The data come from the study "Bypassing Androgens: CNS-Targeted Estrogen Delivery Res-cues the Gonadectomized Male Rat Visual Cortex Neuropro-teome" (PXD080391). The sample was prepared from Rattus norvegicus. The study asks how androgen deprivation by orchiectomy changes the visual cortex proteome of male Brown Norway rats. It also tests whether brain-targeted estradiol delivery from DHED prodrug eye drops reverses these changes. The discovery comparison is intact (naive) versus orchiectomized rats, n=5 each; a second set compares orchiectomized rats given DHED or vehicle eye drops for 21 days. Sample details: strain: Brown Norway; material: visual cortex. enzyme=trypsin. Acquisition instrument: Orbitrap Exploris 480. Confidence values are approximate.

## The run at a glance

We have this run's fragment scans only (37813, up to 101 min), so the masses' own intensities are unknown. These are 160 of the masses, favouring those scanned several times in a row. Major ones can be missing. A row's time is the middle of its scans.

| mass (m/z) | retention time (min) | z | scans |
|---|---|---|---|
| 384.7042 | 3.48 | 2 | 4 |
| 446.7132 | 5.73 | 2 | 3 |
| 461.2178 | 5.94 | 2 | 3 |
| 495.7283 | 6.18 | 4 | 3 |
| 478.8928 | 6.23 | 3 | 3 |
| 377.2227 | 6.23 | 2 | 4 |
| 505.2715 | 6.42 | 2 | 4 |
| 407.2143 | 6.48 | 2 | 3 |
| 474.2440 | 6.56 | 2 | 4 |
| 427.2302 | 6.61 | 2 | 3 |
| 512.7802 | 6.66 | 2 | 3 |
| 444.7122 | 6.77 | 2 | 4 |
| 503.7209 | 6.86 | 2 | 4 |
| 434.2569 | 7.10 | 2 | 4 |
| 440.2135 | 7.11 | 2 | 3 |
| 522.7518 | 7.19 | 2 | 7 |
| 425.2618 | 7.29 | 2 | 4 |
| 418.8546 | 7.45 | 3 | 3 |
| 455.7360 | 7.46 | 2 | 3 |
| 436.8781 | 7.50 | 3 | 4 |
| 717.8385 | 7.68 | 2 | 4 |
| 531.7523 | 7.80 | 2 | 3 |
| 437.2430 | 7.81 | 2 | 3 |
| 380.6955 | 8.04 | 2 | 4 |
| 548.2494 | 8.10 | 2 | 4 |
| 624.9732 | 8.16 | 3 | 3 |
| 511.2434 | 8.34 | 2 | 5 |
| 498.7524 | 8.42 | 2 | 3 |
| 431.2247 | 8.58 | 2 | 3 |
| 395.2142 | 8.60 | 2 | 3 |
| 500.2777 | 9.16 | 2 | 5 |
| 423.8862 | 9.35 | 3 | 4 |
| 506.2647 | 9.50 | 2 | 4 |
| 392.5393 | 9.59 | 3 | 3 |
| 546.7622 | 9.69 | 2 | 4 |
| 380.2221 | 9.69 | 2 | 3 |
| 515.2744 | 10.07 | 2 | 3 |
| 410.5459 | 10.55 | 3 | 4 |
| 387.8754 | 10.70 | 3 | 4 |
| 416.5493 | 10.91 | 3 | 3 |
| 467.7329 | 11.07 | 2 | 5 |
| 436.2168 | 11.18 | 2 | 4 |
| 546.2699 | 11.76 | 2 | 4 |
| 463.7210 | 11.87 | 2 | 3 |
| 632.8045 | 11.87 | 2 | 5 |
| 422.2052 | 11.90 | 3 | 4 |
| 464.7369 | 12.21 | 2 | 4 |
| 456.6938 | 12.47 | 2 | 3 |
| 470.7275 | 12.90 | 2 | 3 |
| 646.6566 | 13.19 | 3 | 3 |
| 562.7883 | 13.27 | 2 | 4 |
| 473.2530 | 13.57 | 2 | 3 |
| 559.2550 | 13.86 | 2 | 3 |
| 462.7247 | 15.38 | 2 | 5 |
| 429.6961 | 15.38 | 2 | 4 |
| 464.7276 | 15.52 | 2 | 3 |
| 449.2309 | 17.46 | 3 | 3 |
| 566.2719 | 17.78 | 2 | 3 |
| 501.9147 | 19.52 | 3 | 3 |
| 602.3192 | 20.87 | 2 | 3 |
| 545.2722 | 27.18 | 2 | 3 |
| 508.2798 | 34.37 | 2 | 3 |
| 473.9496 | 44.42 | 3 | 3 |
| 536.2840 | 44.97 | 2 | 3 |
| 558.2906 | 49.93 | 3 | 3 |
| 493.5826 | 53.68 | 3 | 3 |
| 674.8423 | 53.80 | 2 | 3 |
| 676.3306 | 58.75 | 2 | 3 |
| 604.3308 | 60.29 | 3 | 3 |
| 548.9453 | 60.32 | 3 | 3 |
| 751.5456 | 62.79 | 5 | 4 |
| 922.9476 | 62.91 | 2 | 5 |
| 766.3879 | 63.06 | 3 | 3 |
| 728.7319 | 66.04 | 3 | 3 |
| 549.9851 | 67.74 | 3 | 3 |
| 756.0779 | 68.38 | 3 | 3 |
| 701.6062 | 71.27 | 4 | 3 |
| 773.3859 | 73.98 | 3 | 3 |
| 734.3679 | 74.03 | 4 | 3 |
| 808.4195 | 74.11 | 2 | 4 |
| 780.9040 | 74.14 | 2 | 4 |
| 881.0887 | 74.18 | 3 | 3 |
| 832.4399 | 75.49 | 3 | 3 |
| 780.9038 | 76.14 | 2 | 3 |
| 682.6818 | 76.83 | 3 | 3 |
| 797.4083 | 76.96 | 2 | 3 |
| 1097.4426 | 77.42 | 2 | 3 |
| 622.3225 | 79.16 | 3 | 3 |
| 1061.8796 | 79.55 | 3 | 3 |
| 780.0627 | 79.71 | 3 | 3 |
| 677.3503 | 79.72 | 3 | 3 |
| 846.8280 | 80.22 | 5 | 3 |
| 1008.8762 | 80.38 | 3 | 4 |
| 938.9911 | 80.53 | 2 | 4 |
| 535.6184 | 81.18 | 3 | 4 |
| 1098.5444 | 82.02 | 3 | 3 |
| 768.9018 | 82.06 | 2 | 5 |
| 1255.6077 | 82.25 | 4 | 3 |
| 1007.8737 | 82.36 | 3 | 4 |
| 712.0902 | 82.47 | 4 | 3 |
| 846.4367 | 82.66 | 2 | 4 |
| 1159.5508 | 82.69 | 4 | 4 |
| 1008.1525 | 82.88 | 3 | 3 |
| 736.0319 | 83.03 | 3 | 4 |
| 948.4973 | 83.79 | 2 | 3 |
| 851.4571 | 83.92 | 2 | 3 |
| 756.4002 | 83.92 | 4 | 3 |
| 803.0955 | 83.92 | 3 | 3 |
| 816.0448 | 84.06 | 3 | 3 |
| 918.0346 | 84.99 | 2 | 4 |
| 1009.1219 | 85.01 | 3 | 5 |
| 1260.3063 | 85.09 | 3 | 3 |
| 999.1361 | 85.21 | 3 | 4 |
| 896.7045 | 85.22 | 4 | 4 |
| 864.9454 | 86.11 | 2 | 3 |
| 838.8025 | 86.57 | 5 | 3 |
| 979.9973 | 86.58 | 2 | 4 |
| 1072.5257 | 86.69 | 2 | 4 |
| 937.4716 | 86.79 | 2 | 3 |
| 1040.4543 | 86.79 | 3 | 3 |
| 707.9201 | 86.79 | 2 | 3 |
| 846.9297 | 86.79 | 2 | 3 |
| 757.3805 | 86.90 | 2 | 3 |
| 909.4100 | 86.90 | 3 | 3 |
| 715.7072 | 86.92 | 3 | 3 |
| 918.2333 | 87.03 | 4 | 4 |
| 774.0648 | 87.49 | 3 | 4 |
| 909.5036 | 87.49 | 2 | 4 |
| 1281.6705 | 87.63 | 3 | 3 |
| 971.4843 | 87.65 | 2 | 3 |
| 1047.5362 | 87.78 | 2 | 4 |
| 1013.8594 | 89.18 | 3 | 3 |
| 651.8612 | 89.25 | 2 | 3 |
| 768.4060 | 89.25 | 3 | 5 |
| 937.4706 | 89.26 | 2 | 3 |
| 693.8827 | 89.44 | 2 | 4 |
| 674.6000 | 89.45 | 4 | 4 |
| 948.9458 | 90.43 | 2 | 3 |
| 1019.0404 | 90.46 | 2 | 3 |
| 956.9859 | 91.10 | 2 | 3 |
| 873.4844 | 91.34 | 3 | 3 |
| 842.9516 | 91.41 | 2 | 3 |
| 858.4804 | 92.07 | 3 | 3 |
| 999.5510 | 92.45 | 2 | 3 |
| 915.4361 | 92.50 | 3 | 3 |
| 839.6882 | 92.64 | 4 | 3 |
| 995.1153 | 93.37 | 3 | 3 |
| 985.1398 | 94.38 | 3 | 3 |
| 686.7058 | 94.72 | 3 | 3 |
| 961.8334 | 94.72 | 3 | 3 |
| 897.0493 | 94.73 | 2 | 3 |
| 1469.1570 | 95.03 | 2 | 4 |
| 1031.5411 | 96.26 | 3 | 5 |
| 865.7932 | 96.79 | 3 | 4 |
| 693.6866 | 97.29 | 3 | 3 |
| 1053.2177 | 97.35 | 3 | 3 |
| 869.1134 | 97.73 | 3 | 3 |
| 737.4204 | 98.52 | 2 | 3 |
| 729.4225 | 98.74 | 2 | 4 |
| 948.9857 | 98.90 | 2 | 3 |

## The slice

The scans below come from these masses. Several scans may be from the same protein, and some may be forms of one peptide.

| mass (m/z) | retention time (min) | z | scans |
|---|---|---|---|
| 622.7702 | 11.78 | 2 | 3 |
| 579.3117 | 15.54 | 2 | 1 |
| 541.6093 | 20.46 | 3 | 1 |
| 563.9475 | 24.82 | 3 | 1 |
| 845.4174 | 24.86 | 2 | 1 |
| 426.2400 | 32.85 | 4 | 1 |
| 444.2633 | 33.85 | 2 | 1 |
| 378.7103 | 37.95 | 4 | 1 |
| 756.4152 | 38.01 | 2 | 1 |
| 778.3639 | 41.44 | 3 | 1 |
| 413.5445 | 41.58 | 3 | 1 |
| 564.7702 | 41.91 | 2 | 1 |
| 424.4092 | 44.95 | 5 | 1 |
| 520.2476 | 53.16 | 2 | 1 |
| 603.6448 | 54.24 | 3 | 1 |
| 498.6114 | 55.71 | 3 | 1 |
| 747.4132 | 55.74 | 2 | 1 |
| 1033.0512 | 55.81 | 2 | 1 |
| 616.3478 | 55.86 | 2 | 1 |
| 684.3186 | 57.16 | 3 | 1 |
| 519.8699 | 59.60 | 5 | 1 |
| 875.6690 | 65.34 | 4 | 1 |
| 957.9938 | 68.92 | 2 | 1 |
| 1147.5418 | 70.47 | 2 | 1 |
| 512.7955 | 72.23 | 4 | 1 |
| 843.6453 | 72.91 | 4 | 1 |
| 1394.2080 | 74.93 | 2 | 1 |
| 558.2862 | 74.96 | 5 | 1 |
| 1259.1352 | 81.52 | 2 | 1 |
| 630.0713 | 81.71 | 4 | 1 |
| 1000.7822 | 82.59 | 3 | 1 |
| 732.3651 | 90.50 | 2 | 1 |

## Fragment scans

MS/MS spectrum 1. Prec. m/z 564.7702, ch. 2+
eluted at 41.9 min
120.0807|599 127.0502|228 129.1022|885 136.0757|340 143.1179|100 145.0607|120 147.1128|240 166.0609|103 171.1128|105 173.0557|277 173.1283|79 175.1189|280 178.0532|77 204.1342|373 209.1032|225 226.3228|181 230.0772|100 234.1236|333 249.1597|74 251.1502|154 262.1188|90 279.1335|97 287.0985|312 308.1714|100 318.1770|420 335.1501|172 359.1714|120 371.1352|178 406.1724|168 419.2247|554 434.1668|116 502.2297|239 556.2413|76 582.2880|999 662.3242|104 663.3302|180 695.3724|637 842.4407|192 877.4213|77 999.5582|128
Putative peptide: GDNFLYTNGK
Assignment confidence: 0.99
Alternatives: n/a
Interpreted peaks: 147.1128 y1 | 204.1342 y2 | 318.1770 y3 | 419.2247 y4 | 582.2880 y5 | 695.3724 y6 | 842.4407 y7 | 173.0557 b2 | 287.0985 b3 | 434.1668 b4 | 129.1022 y1-H2O | 145.0607 a2 | 406.1724 a4 | 230.0772 int DN | 234.1236 int NF-CO | 262.1188 int NF | 120.0807 immonium F | 136.0757 immonium Y

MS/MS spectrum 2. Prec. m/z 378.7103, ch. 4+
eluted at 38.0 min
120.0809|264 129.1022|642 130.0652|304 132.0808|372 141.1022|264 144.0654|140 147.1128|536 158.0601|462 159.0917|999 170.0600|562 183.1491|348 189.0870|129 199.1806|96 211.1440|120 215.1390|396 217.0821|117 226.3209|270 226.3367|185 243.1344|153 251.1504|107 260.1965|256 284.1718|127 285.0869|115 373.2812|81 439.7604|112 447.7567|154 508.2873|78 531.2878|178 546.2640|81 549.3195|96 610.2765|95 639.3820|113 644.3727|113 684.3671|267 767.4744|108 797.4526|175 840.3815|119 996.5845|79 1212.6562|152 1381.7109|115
Putative peptide: IWDTTQKEHILK
Assignment confidence: 0.99
Alternatives: n/a
Interpreted peaks: 147.1128 y1 | 260.1965 y2 | 373.2812 y3 | 639.3820 y5 | 767.4744 y6 | 996.5845 y8 | 549.3195 y9^2 | 1212.6562 y10 | 129.1022 y1-H2O | 439.7604 y7-NH3^2 | 1381.7109 y11-NH3 | 508.2873 int KEHI | 159.0917 immonium W

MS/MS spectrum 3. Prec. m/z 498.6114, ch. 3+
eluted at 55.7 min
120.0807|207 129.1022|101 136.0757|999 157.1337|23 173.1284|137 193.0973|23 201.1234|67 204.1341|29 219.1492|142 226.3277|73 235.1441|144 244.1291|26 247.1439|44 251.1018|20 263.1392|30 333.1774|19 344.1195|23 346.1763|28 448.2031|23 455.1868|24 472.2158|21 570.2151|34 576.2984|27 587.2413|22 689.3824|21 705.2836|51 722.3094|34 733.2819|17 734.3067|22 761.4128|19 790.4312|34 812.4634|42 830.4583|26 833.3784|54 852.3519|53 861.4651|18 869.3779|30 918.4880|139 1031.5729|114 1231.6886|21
Putative peptide: VYSILGATLKDEGK
Assignment confidence: 0.99
Alternatives: n/a
Interpreted peaks: 204.1341 y2 | 333.1774 y3 | 448.2031 y4 | 576.2984 y5 | 689.3824 y6 | 790.4312 y7 | 861.4651 y8 | 918.4880 y9 | 1031.5729 y10 | 1231.6886 y12 | 263.1392 b2 | 129.1022 y1-H2O | 235.1441 a2 | 173.1284 int SI-CO | 201.1234 int SI | 244.1291 int KD | 251.1018 int YS | 136.0757 immonium Y

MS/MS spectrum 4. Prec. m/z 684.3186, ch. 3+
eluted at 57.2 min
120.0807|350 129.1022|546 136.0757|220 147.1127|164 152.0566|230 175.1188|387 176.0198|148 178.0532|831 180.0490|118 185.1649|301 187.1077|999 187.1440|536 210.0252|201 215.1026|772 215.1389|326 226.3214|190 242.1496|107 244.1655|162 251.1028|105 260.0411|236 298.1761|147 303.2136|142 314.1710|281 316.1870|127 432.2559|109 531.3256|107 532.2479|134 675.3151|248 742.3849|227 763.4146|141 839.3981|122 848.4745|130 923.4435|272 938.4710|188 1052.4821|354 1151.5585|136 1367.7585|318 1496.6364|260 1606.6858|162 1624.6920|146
Putative peptide: DVVIQDDDVEC(+57.02)TMVEKR
Assignment confidence: 0.99
Alternatives: n/a
Interpreted peaks: 175.1188 y1 | 303.2136 y2 | 432.2559 y3 | 531.3256 y4 | 763.4146 y6 | 923.4435 y7 | 1052.4821 y8 | 1151.5585 y9 | 1496.6364 y12 | 1624.6920 y13 | 215.1026 b2 | 314.1710 b3 | 1606.6858 y13-H2O | 187.1077 a2

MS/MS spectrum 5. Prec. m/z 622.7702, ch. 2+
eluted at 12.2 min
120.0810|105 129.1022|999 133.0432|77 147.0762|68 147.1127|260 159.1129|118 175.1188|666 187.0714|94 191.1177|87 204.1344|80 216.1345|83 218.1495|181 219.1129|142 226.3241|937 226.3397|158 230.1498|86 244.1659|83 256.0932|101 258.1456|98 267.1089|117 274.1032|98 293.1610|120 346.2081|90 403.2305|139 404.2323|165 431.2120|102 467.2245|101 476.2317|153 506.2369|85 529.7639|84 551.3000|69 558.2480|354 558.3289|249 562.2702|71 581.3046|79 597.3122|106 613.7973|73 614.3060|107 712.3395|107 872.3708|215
Putative peptide: ADSVC(+57.02)DGHAGQK
Assignment confidence: 0.99
Alternatives: n/a
Interpreted peaks: 147.1127 y1 | 403.2305 y4 | 597.3122 y6 | 712.3395 y7 | 872.3708 y8 | 187.0714 b2 | 274.1032 b3 | 129.1022 y1-H2O | 258.1456 y2-NH3 | 256.0932 b3-H2O | 133.0432 immonium C(cam)

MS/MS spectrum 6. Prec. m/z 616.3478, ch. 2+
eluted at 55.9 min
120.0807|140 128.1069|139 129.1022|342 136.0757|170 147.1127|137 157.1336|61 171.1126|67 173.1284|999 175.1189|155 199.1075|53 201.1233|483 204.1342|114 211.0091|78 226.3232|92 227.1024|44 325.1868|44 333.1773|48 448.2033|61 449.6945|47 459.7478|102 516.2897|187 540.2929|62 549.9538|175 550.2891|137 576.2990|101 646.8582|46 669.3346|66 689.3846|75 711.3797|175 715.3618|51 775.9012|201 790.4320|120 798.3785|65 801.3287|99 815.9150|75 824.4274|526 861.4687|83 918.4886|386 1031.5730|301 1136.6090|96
Relative to scan 3, this peptide measures about 262.13 Da lighter. The peaks in common include that scan's y3, y4, y5, y6, y7, y8, y9 and y10.
Putative peptide: SILGATLKDEGK
Assignment confidence: 0.99
Alternatives: n/a
Interpreted peaks: 147.1127 y1 | 204.1342 y2 | 333.1773 y3 | 448.2033 y4 | 576.2990 y5 | 689.3846 y6 | 790.4320 y7 | 861.4687 y8 | 918.4886 y9 | 459.7478 y9^2 | 1031.5730 y10 | 516.2897 y10^2 | 201.1233 b2 | 129.1022 y1-H2O | 173.1284 a2 | 171.1126 int LG

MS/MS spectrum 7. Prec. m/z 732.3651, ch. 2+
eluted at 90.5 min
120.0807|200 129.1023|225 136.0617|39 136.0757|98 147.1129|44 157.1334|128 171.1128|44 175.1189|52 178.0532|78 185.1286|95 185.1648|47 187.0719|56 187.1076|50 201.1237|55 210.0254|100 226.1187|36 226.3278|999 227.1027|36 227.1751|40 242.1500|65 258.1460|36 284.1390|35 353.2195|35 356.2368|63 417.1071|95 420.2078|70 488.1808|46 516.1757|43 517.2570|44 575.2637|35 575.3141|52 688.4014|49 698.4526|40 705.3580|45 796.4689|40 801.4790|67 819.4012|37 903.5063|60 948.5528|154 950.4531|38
Putative peptide: ALTDLMNWVSEGK
Assignment confidence: 0.90
Alternatives: n/a
Interpreted peaks: 147.1129 y1 | 420.2078 y4 | 705.3580 y6 | 819.4012 y7 | 185.1286 b2 | 129.1023 y1-H2O | 187.1076 y2-NH3 | 157.1334 a2

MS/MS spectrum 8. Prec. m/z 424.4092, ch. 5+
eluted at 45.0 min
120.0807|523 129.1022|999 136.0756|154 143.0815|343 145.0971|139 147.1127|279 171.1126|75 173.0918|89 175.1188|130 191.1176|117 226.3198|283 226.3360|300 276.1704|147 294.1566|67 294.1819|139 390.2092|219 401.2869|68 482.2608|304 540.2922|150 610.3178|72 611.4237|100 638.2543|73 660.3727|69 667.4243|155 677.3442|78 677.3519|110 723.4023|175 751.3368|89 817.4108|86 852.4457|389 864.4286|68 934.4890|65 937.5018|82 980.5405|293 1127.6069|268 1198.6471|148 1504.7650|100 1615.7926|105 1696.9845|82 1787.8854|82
Putative peptide: LGC(+57.02)GPEGERDIKEHAFFR
Assignment confidence: 0.90
Alternatives: n/a
Interpreted peaks: 175.1188 y1 | 540.2922 y4 | 677.3519 y5 | 934.4890 y7 | 1504.7650 y12 | 817.4108 y13^2 | 1787.8854 y15 | 171.1126 b2 | 1615.7926 y13-H2O | 120.0807 immonium F

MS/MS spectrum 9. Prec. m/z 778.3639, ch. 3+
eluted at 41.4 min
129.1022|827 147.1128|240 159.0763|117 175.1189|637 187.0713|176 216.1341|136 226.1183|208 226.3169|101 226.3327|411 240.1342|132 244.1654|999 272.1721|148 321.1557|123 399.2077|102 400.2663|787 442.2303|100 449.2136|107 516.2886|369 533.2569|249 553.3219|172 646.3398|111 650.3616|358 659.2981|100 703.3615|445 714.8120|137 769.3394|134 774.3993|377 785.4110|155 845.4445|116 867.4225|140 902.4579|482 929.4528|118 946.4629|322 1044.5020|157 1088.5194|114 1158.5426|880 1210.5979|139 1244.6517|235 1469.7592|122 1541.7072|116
Putative peptide: QKEDVEGVGTSDGEGAAGLSSDPK
Assignment confidence: 0.90
Alternatives: n/a
Interpreted peaks: 147.1128 y1 | 244.1654 y2 | 533.2569 y5 | 646.3398 y6 | 703.3615 y7 | 774.3993 y8 | 845.4445 y9 | 902.4579 y10 | 1088.5194 y12 | 129.1022 y1-H2O | 240.1342 b2-NH3 | 769.3394 b7-NH3 | 867.4225 b8-H2O

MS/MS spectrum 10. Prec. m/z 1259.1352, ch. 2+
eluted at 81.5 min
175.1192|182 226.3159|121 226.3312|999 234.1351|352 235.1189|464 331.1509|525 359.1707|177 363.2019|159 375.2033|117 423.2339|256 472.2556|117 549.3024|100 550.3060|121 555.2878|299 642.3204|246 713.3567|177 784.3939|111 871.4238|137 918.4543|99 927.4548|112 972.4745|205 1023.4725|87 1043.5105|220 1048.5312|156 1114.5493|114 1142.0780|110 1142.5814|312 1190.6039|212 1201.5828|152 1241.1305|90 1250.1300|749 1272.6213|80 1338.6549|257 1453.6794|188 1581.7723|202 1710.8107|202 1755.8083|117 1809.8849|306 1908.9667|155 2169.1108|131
Putative peptide: HPNFLVVEKDTTINEIEDTFR
Assignment confidence: 0.99
Alternatives: n/a
Interpreted peaks: 175.1192 y1 | 423.2339 y3 | 1023.4725 y8 | 1338.6549 y11 | 1453.6794 y12 | 1581.7723 y13 | 1710.8107 y14 | 1809.8849 y15 | 1908.9667 y16 | 2169.1108 y18 | 1142.0780 y19^2 | 1190.6039 y20^2 | 235.1189 b2 | 331.1509 b3-H2O | 1250.1300 prec-H2O^2 | 359.1707 int PNF | 375.2033 int NFL | 472.2556 int PNFL

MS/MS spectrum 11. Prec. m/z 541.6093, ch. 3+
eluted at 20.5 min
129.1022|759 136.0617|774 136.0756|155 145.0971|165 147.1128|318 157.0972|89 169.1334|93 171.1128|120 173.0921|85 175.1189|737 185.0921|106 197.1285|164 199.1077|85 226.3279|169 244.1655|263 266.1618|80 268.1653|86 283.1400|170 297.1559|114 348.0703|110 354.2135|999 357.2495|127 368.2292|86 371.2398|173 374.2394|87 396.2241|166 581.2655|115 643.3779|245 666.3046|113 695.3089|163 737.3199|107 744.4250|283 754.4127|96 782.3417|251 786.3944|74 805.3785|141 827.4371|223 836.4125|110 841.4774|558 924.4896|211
Putative peptide: HKDAENSPTTPANLK
Assignment confidence: 0.99
Alternatives: n/a
Interpreted peaks: 147.1128 y1 | 374.2394 y3 | 643.3779 y6 | 744.4250 y7 | 841.4774 y8 | 266.1618 b2 | 581.2655 b5 | 695.3089 b6 | 782.3417 b7 | 129.1022 y1-H2O | 283.1400 int PAN | 396.2241 int PANL

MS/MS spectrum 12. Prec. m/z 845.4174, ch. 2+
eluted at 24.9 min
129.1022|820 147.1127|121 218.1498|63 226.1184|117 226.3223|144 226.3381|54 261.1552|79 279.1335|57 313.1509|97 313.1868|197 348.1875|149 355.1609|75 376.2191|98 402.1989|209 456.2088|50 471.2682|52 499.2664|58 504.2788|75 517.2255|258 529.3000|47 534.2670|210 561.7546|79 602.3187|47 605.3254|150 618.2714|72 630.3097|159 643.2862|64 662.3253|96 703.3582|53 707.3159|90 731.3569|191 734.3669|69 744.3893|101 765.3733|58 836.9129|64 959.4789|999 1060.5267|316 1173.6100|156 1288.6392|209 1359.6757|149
Putative peptide: SDKADLTPQETQGTAK
Assignment confidence: 0.99
Alternatives: n/a
Interpreted peaks: 147.1127 y1 | 218.1498 y2 | 376.2191 y4 | 504.2788 y5 | 605.3254 y6 | 734.3669 y7 | 959.4789 y9 | 1060.5267 y10 | 1173.6100 y11 | 1288.6392 y12 | 1359.6757 y13 | 744.3893 y14^2 | 402.1989 b4 | 517.2255 b5 | 630.3097 b6 | 731.3569 b7 | 129.1022 y1-H2O | 313.1509 b3-H2O | 602.3187 a6 | 703.3582 a7 | 836.9129 prec-NH3^2 | 226.1184 int PQ | 355.1609 int PQE | 456.2088 int TPQE

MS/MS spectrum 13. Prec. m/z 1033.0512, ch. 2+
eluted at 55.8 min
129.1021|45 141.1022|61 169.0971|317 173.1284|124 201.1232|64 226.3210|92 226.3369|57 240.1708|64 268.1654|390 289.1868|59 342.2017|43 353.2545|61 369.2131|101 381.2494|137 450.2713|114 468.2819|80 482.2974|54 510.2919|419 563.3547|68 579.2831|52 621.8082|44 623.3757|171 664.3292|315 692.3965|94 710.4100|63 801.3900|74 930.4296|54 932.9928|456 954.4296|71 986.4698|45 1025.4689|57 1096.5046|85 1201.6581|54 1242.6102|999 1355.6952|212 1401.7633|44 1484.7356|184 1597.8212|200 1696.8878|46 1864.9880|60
Putative peptide: SIPAVLEIPSKEHPYDAAK
Assignment confidence: 0.99
Alternatives: n/a
Interpreted peaks: 289.1868 y3 | 664.3292 y6 | 801.3900 y7 | 930.4296 y8 | 1242.6102 y11 | 621.8082 y11^2 | 1355.6952 y12 | 1484.7356 y13 | 1597.8212 y14 | 1696.8878 y15 | 1864.9880 y17 | 932.9928 y17^2 | 201.1232 b2 | 369.2131 b4 | 468.2819 b5 | 710.4100 b7 | 1401.7633 b13 | 129.1021 y1-H2O | 450.2713 b5-H2O | 563.3547 b6-H2O | 692.3965 b7-H2O | 173.1284 a2 | 141.1022 int PA-CO | 169.0971 int PA | 268.1654 int PAV | 342.2017 int VLE | 381.2494 int IPAV | 510.2919 int PAVLE | 623.3757 int PAVLEI

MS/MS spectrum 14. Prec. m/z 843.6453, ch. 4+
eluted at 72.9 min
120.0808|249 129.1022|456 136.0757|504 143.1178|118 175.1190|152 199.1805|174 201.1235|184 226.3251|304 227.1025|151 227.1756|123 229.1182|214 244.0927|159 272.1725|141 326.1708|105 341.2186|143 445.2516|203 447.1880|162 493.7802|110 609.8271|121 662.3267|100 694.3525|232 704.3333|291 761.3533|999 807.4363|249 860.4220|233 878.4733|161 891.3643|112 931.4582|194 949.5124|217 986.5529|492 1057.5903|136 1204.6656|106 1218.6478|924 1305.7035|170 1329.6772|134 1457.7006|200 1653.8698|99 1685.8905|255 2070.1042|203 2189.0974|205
Putative peptide: C(+57.02)FSIDNPGYEPEVVAVHPGGDTVAVGGSDGNVR
Assignment confidence: 0.90
Alternatives: n/a
Interpreted peaks: 175.1190 y1 | 445.2516 y4 | 704.3333 y7 | 761.3533 y8 | 860.4220 y9 | 931.4582 y10 | 1457.7006 y16 | 2189.0974 y23 | 891.3643 b8 | 326.1708 int PEV | 447.1880 int PGYE | 120.0808 immonium F | 136.0757 immonium Y
Likely co-fragmented peptide: IINEPTAAAIAYGLDR (2+, m/z 844.46): 227.1756 b2 | 341.2186 b3 | 694.3525 y6 | 807.4363 y7 | 878.4733 y8 | 949.5124 y9 | 1218.6478 y12

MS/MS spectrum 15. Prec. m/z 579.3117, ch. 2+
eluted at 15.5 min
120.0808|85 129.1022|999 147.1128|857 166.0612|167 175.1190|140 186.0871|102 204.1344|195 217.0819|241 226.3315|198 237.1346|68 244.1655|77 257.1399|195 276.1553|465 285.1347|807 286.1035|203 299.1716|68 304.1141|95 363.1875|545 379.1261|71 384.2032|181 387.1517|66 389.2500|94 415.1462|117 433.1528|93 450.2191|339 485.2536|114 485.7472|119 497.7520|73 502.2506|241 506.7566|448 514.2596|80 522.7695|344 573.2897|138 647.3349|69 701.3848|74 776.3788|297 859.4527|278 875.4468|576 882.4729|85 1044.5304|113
Putative peptide: IGQGTKAPEEK
Assignment confidence: 0.99
Alternatives: n/a
Interpreted peaks: 147.1128 y1 | 276.1553 y2 | 502.2506 y4 | 573.2897 y5 | 701.3848 y6 | 859.4527 y8 | 1044.5304 y10 | 522.7695 y10^2 | 299.1716 b3 | 882.4729 b9 | 129.1022 y1-H2O | 485.2536 y9-H2O^2 | 485.7472 y9-NH3^2 | 514.2596 y10-NH3^2
Likely co-fragmented peptide: FHVEEEGKGK (2+, m/z 580.29): 204.1344 y2 | 285.1347 b2 | 384.2032 b3 | 389.2500 y4 | 647.3349 y6 | 776.3788 y7 | 875.4468 y8

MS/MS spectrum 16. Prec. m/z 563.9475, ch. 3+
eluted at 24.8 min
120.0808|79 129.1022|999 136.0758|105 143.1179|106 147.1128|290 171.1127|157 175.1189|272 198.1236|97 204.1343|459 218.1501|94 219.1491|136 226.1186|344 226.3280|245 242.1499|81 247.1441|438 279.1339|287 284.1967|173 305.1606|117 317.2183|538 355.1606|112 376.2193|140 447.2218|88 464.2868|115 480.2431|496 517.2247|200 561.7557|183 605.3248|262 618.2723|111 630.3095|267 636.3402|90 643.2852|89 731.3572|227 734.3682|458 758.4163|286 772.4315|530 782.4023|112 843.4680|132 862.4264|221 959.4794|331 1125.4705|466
The same neutral mass as scan 12, at another charge and at about the same time. Recurring here: scan 12's b6, b7, y1, y2, y4, y6, y7 and y9.
Putative peptide: SDKADLTPQETQGTAK
Assignment confidence: 0.99
Alternatives: n/a
Interpreted peaks: 147.1128 y1 | 218.1501 y2 | 376.2193 y4 | 605.3248 y6 | 734.3682 y7 | 862.4264 y8 | 959.4794 y9 | 480.2431 y9^2 | 517.2247 b5 | 630.3095 b6 | 731.3572 b7 | 129.1022 y1-H2O | 355.1606 int PQE

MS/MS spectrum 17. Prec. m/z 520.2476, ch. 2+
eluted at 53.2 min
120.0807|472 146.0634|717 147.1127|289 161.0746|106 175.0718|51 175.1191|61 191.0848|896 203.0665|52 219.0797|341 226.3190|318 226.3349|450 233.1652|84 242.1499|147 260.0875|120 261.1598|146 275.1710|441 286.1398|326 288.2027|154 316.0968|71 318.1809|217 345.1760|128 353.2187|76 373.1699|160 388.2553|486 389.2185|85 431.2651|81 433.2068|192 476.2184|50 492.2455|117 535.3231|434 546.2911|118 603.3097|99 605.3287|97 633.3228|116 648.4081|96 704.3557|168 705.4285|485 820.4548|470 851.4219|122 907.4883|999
Putative peptide: GMFTAEDLR
Assignment confidence: 0.90
Alternatives: n/a
Interpreted peaks: 175.1191 y1 | 288.2027 y2 | 603.3097 y5 | 704.3557 y6 | 851.4219 y7 | 161.0746 a2 | 120.0807 immonium F
Likely co-fragmented peptide: MSDGLFLQK (2+, m/z 519.77): 147.1127 y1 | 219.0797 b2 | 275.1710 y2 | 388.2553 y3 | 535.3231 y4 | 648.4081 y5 | 705.4285 y6 | 820.4548 y7 | 907.4883 y8

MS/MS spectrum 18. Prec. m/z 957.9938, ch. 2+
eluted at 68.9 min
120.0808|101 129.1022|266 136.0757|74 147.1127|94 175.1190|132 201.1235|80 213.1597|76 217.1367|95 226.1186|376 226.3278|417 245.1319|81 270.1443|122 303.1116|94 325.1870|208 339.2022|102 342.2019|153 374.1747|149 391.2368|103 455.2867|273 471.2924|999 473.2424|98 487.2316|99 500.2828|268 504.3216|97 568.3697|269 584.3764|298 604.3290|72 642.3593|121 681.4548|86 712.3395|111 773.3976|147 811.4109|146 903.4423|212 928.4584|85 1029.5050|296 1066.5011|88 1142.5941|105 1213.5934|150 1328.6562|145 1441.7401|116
Putative peptide: IMEVIDAITTTAQSHQR picked at isotope +1
Assignment confidence: 0.90
Alternatives: n/a
Interpreted peaks: 175.1190 y1 | 928.4584 y8 | 1029.5050 y9 | 1142.5941 y10 | 1328.6562 y12 | 1441.7401 y13 | 245.1319 b2 | 374.1747 b3 | 473.2424 b4 | 217.1367 a2

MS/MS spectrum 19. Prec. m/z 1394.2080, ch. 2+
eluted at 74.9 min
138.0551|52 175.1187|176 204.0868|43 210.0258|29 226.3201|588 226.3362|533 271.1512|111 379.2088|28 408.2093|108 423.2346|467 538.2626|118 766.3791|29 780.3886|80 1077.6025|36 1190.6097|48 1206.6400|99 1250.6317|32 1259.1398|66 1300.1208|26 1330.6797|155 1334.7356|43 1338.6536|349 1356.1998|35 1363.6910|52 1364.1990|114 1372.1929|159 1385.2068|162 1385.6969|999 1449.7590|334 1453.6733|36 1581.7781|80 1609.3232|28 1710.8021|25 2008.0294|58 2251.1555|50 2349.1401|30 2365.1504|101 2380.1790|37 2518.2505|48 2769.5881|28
Against scan 10, this peptide measures about 270.15 Da heavier. The peaks in common include scan 10's y1, y3, y11, y12, y13, y14 and y20^2.
Putative peptide: NRHPNFLVVEKDTTINEIEDTFR
Assignment confidence: 0.99
Alternatives: n/a
Interpreted peaks: 175.1187 y1 | 423.2346 y3 | 538.2626 y4 | 780.3886 y6 | 1338.6536 y11 | 1453.6733 y12 | 1581.7781 y13 | 1710.8021 y14 | 2380.1790 y20 | 1190.6097 y20^2 | 1259.1398 y21^2 | 271.1512 b2 | 408.2093 b3 | 766.3791 b6 | 1077.6025 b9 | 1206.6400 b10 | 1334.7356 b11 | 1449.7590 b12 | 2008.0294 b17 | 2365.1504 b20 | 1250.6317 y21-NH3^2 | 1385.2068 prec-H2O^2 | 1385.6969 prec-NH3^2

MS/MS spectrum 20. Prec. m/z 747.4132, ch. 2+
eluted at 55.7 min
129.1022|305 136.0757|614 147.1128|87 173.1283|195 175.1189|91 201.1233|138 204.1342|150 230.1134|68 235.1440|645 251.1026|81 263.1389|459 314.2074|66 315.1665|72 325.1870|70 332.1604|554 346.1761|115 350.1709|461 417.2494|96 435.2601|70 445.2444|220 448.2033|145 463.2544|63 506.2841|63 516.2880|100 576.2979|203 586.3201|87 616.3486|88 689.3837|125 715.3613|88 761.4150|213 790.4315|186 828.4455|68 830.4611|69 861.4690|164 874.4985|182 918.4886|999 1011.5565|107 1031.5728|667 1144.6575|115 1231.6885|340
The same neutral mass as scan 3, at another charge and at about the same time. The peaks in common include scan 3's y4, y5, y6, y7, y8, y9, y10 and y12.
Putative peptide: VYSILGATLKDEGK
Assignment confidence: 0.99
Alternatives: n/a
Interpreted peaks: 147.1128 y1 | 204.1342 y2 | 448.2033 y4 | 576.2979 y5 | 689.3837 y6 | 790.4315 y7 | 861.4690 y8 | 918.4886 y9 | 1031.5728 y10 | 516.2880 y10^2 | 1144.6575 y11 | 1231.6885 y12 | 616.3486 y12^2 | 263.1389 b2 | 350.1709 b3 | 463.2544 b4 | 129.1022 y1-H2O | 315.1665 y3-H2O | 332.1604 b3-H2O | 445.2444 b4-H2O | 235.1440 a2 | 435.2601 a4 | 173.1283 int SI-CO | 201.1233 int SI | 230.1134 int GAT | 251.1026 int YS | 314.2074 int SIL | 136.0757 immonium Y

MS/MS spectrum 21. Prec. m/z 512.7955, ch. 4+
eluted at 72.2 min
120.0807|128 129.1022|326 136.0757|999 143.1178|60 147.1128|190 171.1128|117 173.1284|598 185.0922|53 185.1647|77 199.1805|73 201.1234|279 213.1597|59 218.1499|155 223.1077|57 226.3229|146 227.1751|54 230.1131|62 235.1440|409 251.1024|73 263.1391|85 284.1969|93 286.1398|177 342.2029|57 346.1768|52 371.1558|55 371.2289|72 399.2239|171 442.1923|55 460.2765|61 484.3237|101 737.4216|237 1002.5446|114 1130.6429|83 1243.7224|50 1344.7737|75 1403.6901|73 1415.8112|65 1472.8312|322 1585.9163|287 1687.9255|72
Relative to scan 3, the neutral mass is about 554.34 Da heavier. The peaks in common include scan 3's b2. Shifted by that mass: scan 3's y4 to 1002.5446 (y9 here), y5 to 1130.6429 (y10 here), y6 to 1243.7224 (y11 here), y7 to 1344.7737 (y12 here), y8 to 1415.8112 (y13 here).
Putative peptide: VYSILGATLKDEGKLLEAK
Assignment confidence: 0.99
Alternatives: n/a
Interpreted peaks: 147.1128 y1 | 218.1499 y2 | 460.2765 y4 | 1002.5446 y9 | 1130.6429 y10 | 1243.7224 y11 | 1344.7737 y12 | 1415.8112 y13 | 1472.8312 y14 | 1585.9163 y15 | 263.1391 b2 | 129.1022 y1-H2O | 201.1234 y2-NH3 | 371.2289 y7-NH3^2 | 235.1440 a2 | 143.1178 int LG-CO | 171.1128 int LG | 199.1805 int IL-CO | 223.1077 int YS-CO | 227.1751 int IL | 230.1131 int GAT | 251.1024 int YS | 284.1969 int ILG | 136.0757 immonium Y

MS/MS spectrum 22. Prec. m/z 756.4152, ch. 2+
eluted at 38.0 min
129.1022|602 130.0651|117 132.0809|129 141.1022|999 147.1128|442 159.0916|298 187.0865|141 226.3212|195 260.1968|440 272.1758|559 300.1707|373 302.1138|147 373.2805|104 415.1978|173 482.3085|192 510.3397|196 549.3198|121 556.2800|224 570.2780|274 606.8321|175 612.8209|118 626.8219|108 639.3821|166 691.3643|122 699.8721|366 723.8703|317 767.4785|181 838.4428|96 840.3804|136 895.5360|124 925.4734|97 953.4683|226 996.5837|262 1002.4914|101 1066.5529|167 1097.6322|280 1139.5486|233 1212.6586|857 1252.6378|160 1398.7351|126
The same neutral mass as scan 2, at another charge and at about the same time. The peaks in common include that scan's y1, y2, y3, y5, y6, y8, y9^2 and y10.
Putative peptide: IWDTTQKEHILK
Assignment confidence: 0.99
Alternatives: n/a
Interpreted peaks: 147.1128 y1 | 260.1968 y2 | 373.2805 y3 | 510.3397 y4 | 639.3821 y5 | 767.4785 y6 | 895.5360 y7 | 996.5837 y8 | 1097.6322 y9 | 549.3198 y9^2 | 1212.6586 y10 | 606.8321 y10^2 | 1398.7351 y11 | 699.8721 y11^2 | 300.1707 b2 | 415.1978 b3 | 1002.4914 b8 | 1139.5486 b9 | 570.2780 b9^2 | 1252.6378 b10 | 626.8219 b10^2 | 129.1022 y1-H2O | 691.3643 y11-NH3^2 | 272.1758 a2 | 302.1138 int WD | 159.0916 immonium W

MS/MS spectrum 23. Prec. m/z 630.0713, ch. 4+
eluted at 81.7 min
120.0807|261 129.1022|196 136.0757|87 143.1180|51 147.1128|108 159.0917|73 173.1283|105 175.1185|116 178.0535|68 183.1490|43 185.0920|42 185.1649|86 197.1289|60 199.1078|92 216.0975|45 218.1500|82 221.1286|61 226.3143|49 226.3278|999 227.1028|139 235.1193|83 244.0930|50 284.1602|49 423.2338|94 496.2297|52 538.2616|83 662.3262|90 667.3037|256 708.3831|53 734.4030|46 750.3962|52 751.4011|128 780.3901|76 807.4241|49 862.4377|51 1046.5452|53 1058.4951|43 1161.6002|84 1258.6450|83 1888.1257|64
The same neutral mass as scan 10, in a different charge state and at about the same time. The peaks in common include that scan's b2, y1 and y3.
Putative peptide: HPNFLVVEKDTTINEIEDTFR
Assignment confidence: 0.90
Alternatives: n/a
Interpreted peaks: 175.1185 y1 | 423.2338 y3 | 538.2616 y4 | 667.3037 y5 | 780.3901 y6 | 235.1193 b2 | 496.2297 b4 | 708.3831 b6 | 1161.6002 b10-H2O | 120.0807 immonium F

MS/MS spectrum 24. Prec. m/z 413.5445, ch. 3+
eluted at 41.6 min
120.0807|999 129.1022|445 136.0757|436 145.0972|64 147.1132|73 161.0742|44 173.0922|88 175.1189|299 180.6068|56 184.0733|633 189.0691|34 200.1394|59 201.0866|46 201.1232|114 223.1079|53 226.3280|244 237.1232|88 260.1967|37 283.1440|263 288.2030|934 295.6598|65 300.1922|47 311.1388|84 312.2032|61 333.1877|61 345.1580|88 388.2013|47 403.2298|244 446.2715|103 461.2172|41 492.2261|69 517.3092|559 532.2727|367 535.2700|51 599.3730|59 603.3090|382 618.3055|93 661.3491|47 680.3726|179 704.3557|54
Compared with scan 17, the neutral mass is about 199.13 Da heavier. Shared peaks include scan 17's y1, y2, y5 and y6.
Putative peptide: AKGMFTAEDLR
Assignment confidence: 0.99
Alternatives: n/a
Interpreted peaks: 175.1189 y1 | 288.2030 y2 | 403.2298 y3 | 532.2727 y4 | 603.3090 y5 | 704.3557 y6 | 200.1394 b2 | 388.2013 b4 | 535.2700 b5 | 120.0807 b3-H2O^2 | 618.3055 b6-H2O | 145.0972 int TA-CO | 161.0742 int GM-CO | 173.0922 int TA | 189.0691 int GM | 201.0866 int AE
Likely co-fragmented peptide: FYALSAR (2+, m/z 414.22): 311.1388 b2 | 333.1877 y3 | 446.2715 y4 | 517.3092 y5 | 680.3726 y6

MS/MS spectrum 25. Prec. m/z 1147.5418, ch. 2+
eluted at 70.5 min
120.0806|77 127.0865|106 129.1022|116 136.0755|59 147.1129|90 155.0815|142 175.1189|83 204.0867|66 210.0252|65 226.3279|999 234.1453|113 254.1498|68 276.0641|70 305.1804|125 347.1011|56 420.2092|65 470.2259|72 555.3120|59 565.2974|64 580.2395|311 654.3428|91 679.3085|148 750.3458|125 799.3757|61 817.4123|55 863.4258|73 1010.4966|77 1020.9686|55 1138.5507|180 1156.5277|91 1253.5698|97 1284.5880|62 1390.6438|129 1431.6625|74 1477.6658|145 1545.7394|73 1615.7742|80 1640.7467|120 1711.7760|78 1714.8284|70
Putative peptide: GPVTDLAYSHDGAFLAVC(+57.02)DASK
Assignment confidence: 0.99
Alternatives: n/a
Interpreted peaks: 147.1129 y1 | 234.1453 y2 | 305.1804 y3 | 420.2092 y4 | 580.2395 y5 | 679.3085 y6 | 750.3458 y7 | 863.4258 y8 | 1010.4966 y9 | 1138.5507 y11 | 1253.5698 y12 | 1390.6438 y13 | 1477.6658 y14 | 1640.7467 y15 | 1711.7760 y16 | 1020.9686 y19^2 | 155.0815 b2 | 254.1498 b3 | 470.2259 b5 | 654.3428 b7 | 817.4123 b8 | 1156.5277 b11 | 1284.5880 b13 | 1431.6625 b14 | 1615.7742 b16 | 1714.8284 b17 | 129.1022 y1-H2O | 565.2974 b6-H2O | 127.0865 a2 | 276.0641 int C(+57.02)D | 347.1011 int C(+57.02)DA | 120.0806 immonium F | 136.0755 immonium Y

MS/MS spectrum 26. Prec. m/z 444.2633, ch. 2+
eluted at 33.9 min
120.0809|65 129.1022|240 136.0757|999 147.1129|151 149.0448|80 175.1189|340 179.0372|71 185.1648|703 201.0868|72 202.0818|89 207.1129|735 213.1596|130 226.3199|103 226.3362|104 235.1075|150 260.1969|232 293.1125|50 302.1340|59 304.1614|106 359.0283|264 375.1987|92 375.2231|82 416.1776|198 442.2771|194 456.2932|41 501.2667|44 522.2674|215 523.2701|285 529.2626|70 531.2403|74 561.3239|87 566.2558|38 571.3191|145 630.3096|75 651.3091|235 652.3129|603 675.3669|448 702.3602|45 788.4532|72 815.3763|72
Putative peptide: VINSVDIK
Assignment confidence: 0.99
Alternatives: n/a
Interpreted peaks: 147.1129 y1 | 260.1969 y2 | 375.2231 y3 | 561.3239 y5 | 675.3669 y6 | 788.4532 y7 | 213.1596 b2 | 129.1022 y1-H2O | 185.1648 a2 | 302.1340 int SVD | 416.1776 int NSVD
Likely co-fragmented peptide: SGKEEVMEGPLR (3+, m/z 444.56): 175.1189 y1 | 442.2771 y4 | 531.2403 b5 | 571.3191 y5 | 630.3096 b6 | 702.3602 y6

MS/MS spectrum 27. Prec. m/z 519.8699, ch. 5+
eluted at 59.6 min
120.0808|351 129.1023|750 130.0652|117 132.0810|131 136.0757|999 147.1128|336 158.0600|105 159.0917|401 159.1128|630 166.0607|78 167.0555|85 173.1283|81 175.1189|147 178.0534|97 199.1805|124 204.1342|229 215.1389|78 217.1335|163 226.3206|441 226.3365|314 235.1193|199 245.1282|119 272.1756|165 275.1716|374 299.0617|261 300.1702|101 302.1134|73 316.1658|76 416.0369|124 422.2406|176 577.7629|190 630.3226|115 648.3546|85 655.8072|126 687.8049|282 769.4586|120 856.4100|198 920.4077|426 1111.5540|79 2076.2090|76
Putative peptide: IWDTTQKEHILKYEYQPFAGK
Assignment confidence: 0.90
Alternatives: n/a
Interpreted peaks: 147.1128 y1 | 204.1342 y2 | 275.1716 y3 | 422.2406 y4 | 300.1702 b2 | 129.1023 y1-H2O | 630.3226 y6-NH3 | 272.1756 a2 | 316.1658 int PFA | 120.0808 immonium F | 136.0757 immonium Y | 159.0917 immonium W

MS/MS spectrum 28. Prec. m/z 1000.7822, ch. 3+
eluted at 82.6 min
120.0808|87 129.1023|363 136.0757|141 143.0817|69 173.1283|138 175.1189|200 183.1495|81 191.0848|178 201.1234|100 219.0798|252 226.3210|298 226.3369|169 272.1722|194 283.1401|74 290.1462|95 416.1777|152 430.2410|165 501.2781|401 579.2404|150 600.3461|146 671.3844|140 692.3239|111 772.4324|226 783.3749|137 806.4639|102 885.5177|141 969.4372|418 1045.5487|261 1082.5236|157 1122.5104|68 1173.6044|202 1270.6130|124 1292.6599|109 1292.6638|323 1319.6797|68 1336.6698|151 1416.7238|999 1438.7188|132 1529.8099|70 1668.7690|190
Putative peptide: no confident match
A peptide near this m/z would explain some peaks: SMIDDTYQC(+57.02)LTAVAGTPR (2+, m/z 999.97): 175.1189 y1 | 219.0798 b2 | 272.1722 y2 | 430.2410 y4 | 501.2781 y5 | 600.3461 y6 | 671.3844 y7 | 772.4324 y8 | 885.5177 y9 | 1045.5487 y10 | 1173.6044 y11 | 1336.6698 y12

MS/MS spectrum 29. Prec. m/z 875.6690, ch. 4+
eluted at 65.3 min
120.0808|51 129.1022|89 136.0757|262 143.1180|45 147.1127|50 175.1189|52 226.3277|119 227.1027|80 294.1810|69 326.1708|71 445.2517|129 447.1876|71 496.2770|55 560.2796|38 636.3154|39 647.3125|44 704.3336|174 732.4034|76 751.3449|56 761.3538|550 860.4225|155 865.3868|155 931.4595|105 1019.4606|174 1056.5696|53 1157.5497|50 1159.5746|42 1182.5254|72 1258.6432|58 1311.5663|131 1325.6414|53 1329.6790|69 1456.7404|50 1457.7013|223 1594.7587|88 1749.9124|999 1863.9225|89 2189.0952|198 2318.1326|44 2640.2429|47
Relative to scan 14, this peptide measures about 128.09 Da heavier. The peaks in common include that scan's y1, y4, y7, y8, y9, y10, y16 and y23. Shifted by that mass: that scan's b8 to 1019.4606 (b9 here).
Putative peptide: KC(+57.02)FSIDNPGYEPEVVAVHPGGDTVAVGGSDGNVR
Assignment confidence: 0.99
Alternatives: n/a
Interpreted peaks: 175.1189 y1 | 445.2517 y4 | 560.2796 y5 | 647.3125 y6 | 704.3336 y7 | 761.3538 y8 | 860.4225 y9 | 931.4595 y10 | 1457.7013 y16 | 1594.7587 y17 | 1863.9225 y20 | 2189.0952 y23 | 2318.1326 y24 | 1159.5746 y24^2 | 636.3154 b5 | 751.3449 b6 | 865.3868 b7 | 1019.4606 b9 | 1182.5254 b10 | 1311.5663 b11 | 2640.2429 b25 | 227.1027 int EP | 326.1708 int PEV | 447.1876 int PGYE | 496.2770 int PEVVA | 120.0808 immonium F | 136.0757 immonium Y

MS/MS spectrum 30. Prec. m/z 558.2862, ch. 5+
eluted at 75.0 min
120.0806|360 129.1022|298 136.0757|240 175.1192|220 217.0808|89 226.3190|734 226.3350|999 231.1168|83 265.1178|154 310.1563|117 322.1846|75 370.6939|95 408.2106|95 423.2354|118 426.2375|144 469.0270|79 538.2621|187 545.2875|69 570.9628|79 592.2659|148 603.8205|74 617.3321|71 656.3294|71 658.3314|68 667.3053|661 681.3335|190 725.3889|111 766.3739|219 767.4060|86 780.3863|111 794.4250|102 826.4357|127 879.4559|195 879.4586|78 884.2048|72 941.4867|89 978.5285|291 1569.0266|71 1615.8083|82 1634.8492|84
The same neutral mass as scan 19, in a different charge state and at about the same time. The peaks in common include scan 19's b3, b6, y1, y3, y4 and y6.
Putative peptide: NRHPNFLVVEKDTTINEIEDTFR
Assignment confidence: 0.99
Alternatives: n/a
Interpreted peaks: 175.1192 y1 | 322.1846 y2 | 423.2354 y3 | 538.2621 y4 | 667.3053 y5 | 780.3863 y6 | 408.2106 b3 | 310.1563 b5^2 | 766.3739 b6 | 879.4586 b7 | 978.5285 b8 | 603.8205 b10^2 | 725.3889 b12^2 | 826.4357 b14^2 | 217.0808 int DT | 120.0806 immonium F

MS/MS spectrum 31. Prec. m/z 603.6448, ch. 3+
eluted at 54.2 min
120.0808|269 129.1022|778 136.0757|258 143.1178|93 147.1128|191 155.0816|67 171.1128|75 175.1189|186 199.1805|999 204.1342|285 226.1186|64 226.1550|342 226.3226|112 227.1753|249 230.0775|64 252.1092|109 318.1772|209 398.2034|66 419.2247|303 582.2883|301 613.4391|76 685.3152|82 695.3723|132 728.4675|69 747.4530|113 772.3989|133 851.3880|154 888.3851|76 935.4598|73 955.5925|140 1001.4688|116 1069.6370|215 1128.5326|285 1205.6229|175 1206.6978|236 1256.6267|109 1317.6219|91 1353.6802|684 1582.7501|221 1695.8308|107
Relative to scan 1, the neutral mass is about 680.39 Da heavier. Recurring here: that scan's y1, y2, y3, y4, y5 and y6.
Putative peptide: ILGGDPKGDNFLYTNGK
Assignment confidence: 0.99
Alternatives: n/a
Interpreted peaks: 147.1128 y1 | 204.1342 y2 | 318.1772 y3 | 419.2247 y4 | 582.2883 y5 | 695.3723 y6 | 1128.5326 y10 | 1256.6267 y11 | 1353.6802 y12 | 1582.7501 y15 | 1695.8308 y16 | 227.1753 b2 | 129.1022 y1-H2O | 199.1805 a2 | 143.1178 int LG-CO | 171.1128 int LG | 226.1550 int PK | 230.0775 int DN | 398.2034 int GDPK | 120.0808 immonium F | 136.0757 immonium Y
Likely co-fragmented peptide: HNNLDLVIIR (2+, m/z 603.85): 175.1189 y1 | 252.1092 b2 | 613.4391 y5 | 728.4675 y6 | 955.5925 y8 | 1069.6370 y9

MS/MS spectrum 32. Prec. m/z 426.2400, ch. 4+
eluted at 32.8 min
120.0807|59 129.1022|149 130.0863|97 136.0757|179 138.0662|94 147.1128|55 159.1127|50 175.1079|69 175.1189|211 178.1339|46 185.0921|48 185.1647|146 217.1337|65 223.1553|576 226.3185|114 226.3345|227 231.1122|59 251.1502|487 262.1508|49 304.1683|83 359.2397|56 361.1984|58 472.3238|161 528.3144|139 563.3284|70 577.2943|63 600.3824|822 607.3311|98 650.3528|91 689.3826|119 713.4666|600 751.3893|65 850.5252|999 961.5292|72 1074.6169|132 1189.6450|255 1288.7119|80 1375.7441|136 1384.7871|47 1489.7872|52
Against scan 26, the neutral mass is about 814.42 Da heavier. Moved by the same mass: that scan's y1 to 961.5292 (y7 here), y2 to 1074.6169 (y8 here), y3 to 1189.6450 (y9 here), y5 to 1375.7441 (y11 here), y6 to 1489.7872 (y12 here).
Putative peptide: VINSVDIKQNRPYR
Assignment confidence: 0.99
Alternatives: n/a
Interpreted peaks: 175.1189 y1 | 961.5292 y7 | 1074.6169 y8 | 1189.6450 y9 | 1288.7119 y10 | 1375.7441 y11 | 1489.7872 y12 | 185.1647 a2 | 136.0757 immonium Y

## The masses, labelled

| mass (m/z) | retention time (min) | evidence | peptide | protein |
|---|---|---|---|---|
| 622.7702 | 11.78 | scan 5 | ADSVC(+57.02)DGHAGQK | Bcas1 (or a close relative) |
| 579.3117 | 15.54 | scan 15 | IGQGTKAPEEK | Prkcb |
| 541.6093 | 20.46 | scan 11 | HKDAENSPTTPANLK | Bcas1 (or a close relative) |
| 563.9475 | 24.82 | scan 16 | SDKADLTPQETQGTAK | Bcas1 (or a close relative) |
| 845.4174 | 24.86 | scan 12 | SDKADLTPQETQGTAK | Bcas1 (or a close relative) |
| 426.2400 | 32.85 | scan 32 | VINSVDIKQNRPYR | Wdr1 |
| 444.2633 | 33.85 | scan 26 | VINSVDIK | Wdr1 |
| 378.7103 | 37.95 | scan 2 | IWDTTQKEHILK | Wdr1 |
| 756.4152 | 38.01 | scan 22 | IWDTTQKEHILK | Wdr1 |
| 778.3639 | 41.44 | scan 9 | QKEDVEGVGTSDGEGAAGLSSDPK | Cdc26 |
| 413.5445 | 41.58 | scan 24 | AKGMFTAEDLR | Atp6v1f |
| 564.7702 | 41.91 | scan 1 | GDNFLYTNGK | Wdr1 |
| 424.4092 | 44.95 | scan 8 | LGC(+57.02)GPEGERDIKEHAFFR | Prkcb |
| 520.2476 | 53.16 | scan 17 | GMFTAEDLR | Atp6v1f |
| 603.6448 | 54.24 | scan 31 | ILGGDPKGDNFLYTNGK | Wdr1 |
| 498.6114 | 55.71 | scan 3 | VYSILGATLKDEGK | Wdr1 |
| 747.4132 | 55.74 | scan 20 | VYSILGATLKDEGK | Wdr1 |
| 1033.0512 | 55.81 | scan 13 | SIPAVLEIPSKEHPYDAAK | Atp6v1f |
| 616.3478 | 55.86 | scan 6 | SILGATLKDEGK | Wdr1 |
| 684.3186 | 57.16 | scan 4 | DVVIQDDDVEC(+57.02)TMVEKR | Prkcb (or a close relative) |
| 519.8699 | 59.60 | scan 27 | IWDTTQKEHILKYEYQPFAGK | Wdr1 |
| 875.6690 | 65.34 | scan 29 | KC(+57.02)FSIDNPGYEPEVVAVHPGGDTVAVGGSDGNVR | Wdr1 |
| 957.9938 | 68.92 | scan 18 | IMEVIDAITTTAQSHQR picked at isotope +1 | Pfkl |
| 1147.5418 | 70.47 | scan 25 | GPVTDLAYSHDGAFLAVC(+57.02)DASK | Wdr1 |
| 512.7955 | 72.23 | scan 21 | VYSILGATLKDEGKLLEAK | Wdr1 |
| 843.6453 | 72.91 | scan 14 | C(+57.02)FSIDNPGYEPEVVAVHPGGDTVAVGGSDGNVR | Wdr1 |
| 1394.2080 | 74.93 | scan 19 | NRHPNFLVVEKDTTINEIEDTFR | Atp6v1f |
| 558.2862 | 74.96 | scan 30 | NRHPNFLVVEKDTTINEIEDTFR | Atp6v1f |
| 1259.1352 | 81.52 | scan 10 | HPNFLVVEKDTTINEIEDTFR | Atp6v1f |
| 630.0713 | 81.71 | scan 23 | HPNFLVVEKDTTINEIEDTFR | Atp6v1f |
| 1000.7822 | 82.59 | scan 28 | unknown | - |
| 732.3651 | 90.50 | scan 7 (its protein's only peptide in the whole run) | ALTDLMNWVSEGK | Ptgr1 (rests on one peptide) |

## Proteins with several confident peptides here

- Scans 1, 2, 3, 6, 14, 20, 21, 22, 25, 26, 27, 29, 31 and 32: 12 peptides of WD repeat-containing protein 1 (Wdr1, Q5RKI0). These scans cover residues 22-38, 84-104, 148-161 and 437-511 of its 606 residues.
- Scans 4, 8 and 15: 3 peptides of Protein kinase C beta type (Prkcb, P68403). These scans cover residues 310-320, 376-392 and 584-601 of its 671 residues. 1 of the peptides could also come from a close relative.
- Scans 5, 11, 12 and 16: 3 peptides of Isoform 3 of Breast carcinoma-amplified sequence 1 homolog (Bcas1, Q3ZB98-3). These scans cover residues 314-325 and 353-383 of its 556 residues. Each could also come from a close relative.
- Scans 10, 13, 17, 19, 23, 24 and 30: 5 peptides of V-type proton ATPase subunit F (Atp6v1f, P50408). These scans cover residues 31-53, 84-102 and 109-119 of its 119 residues.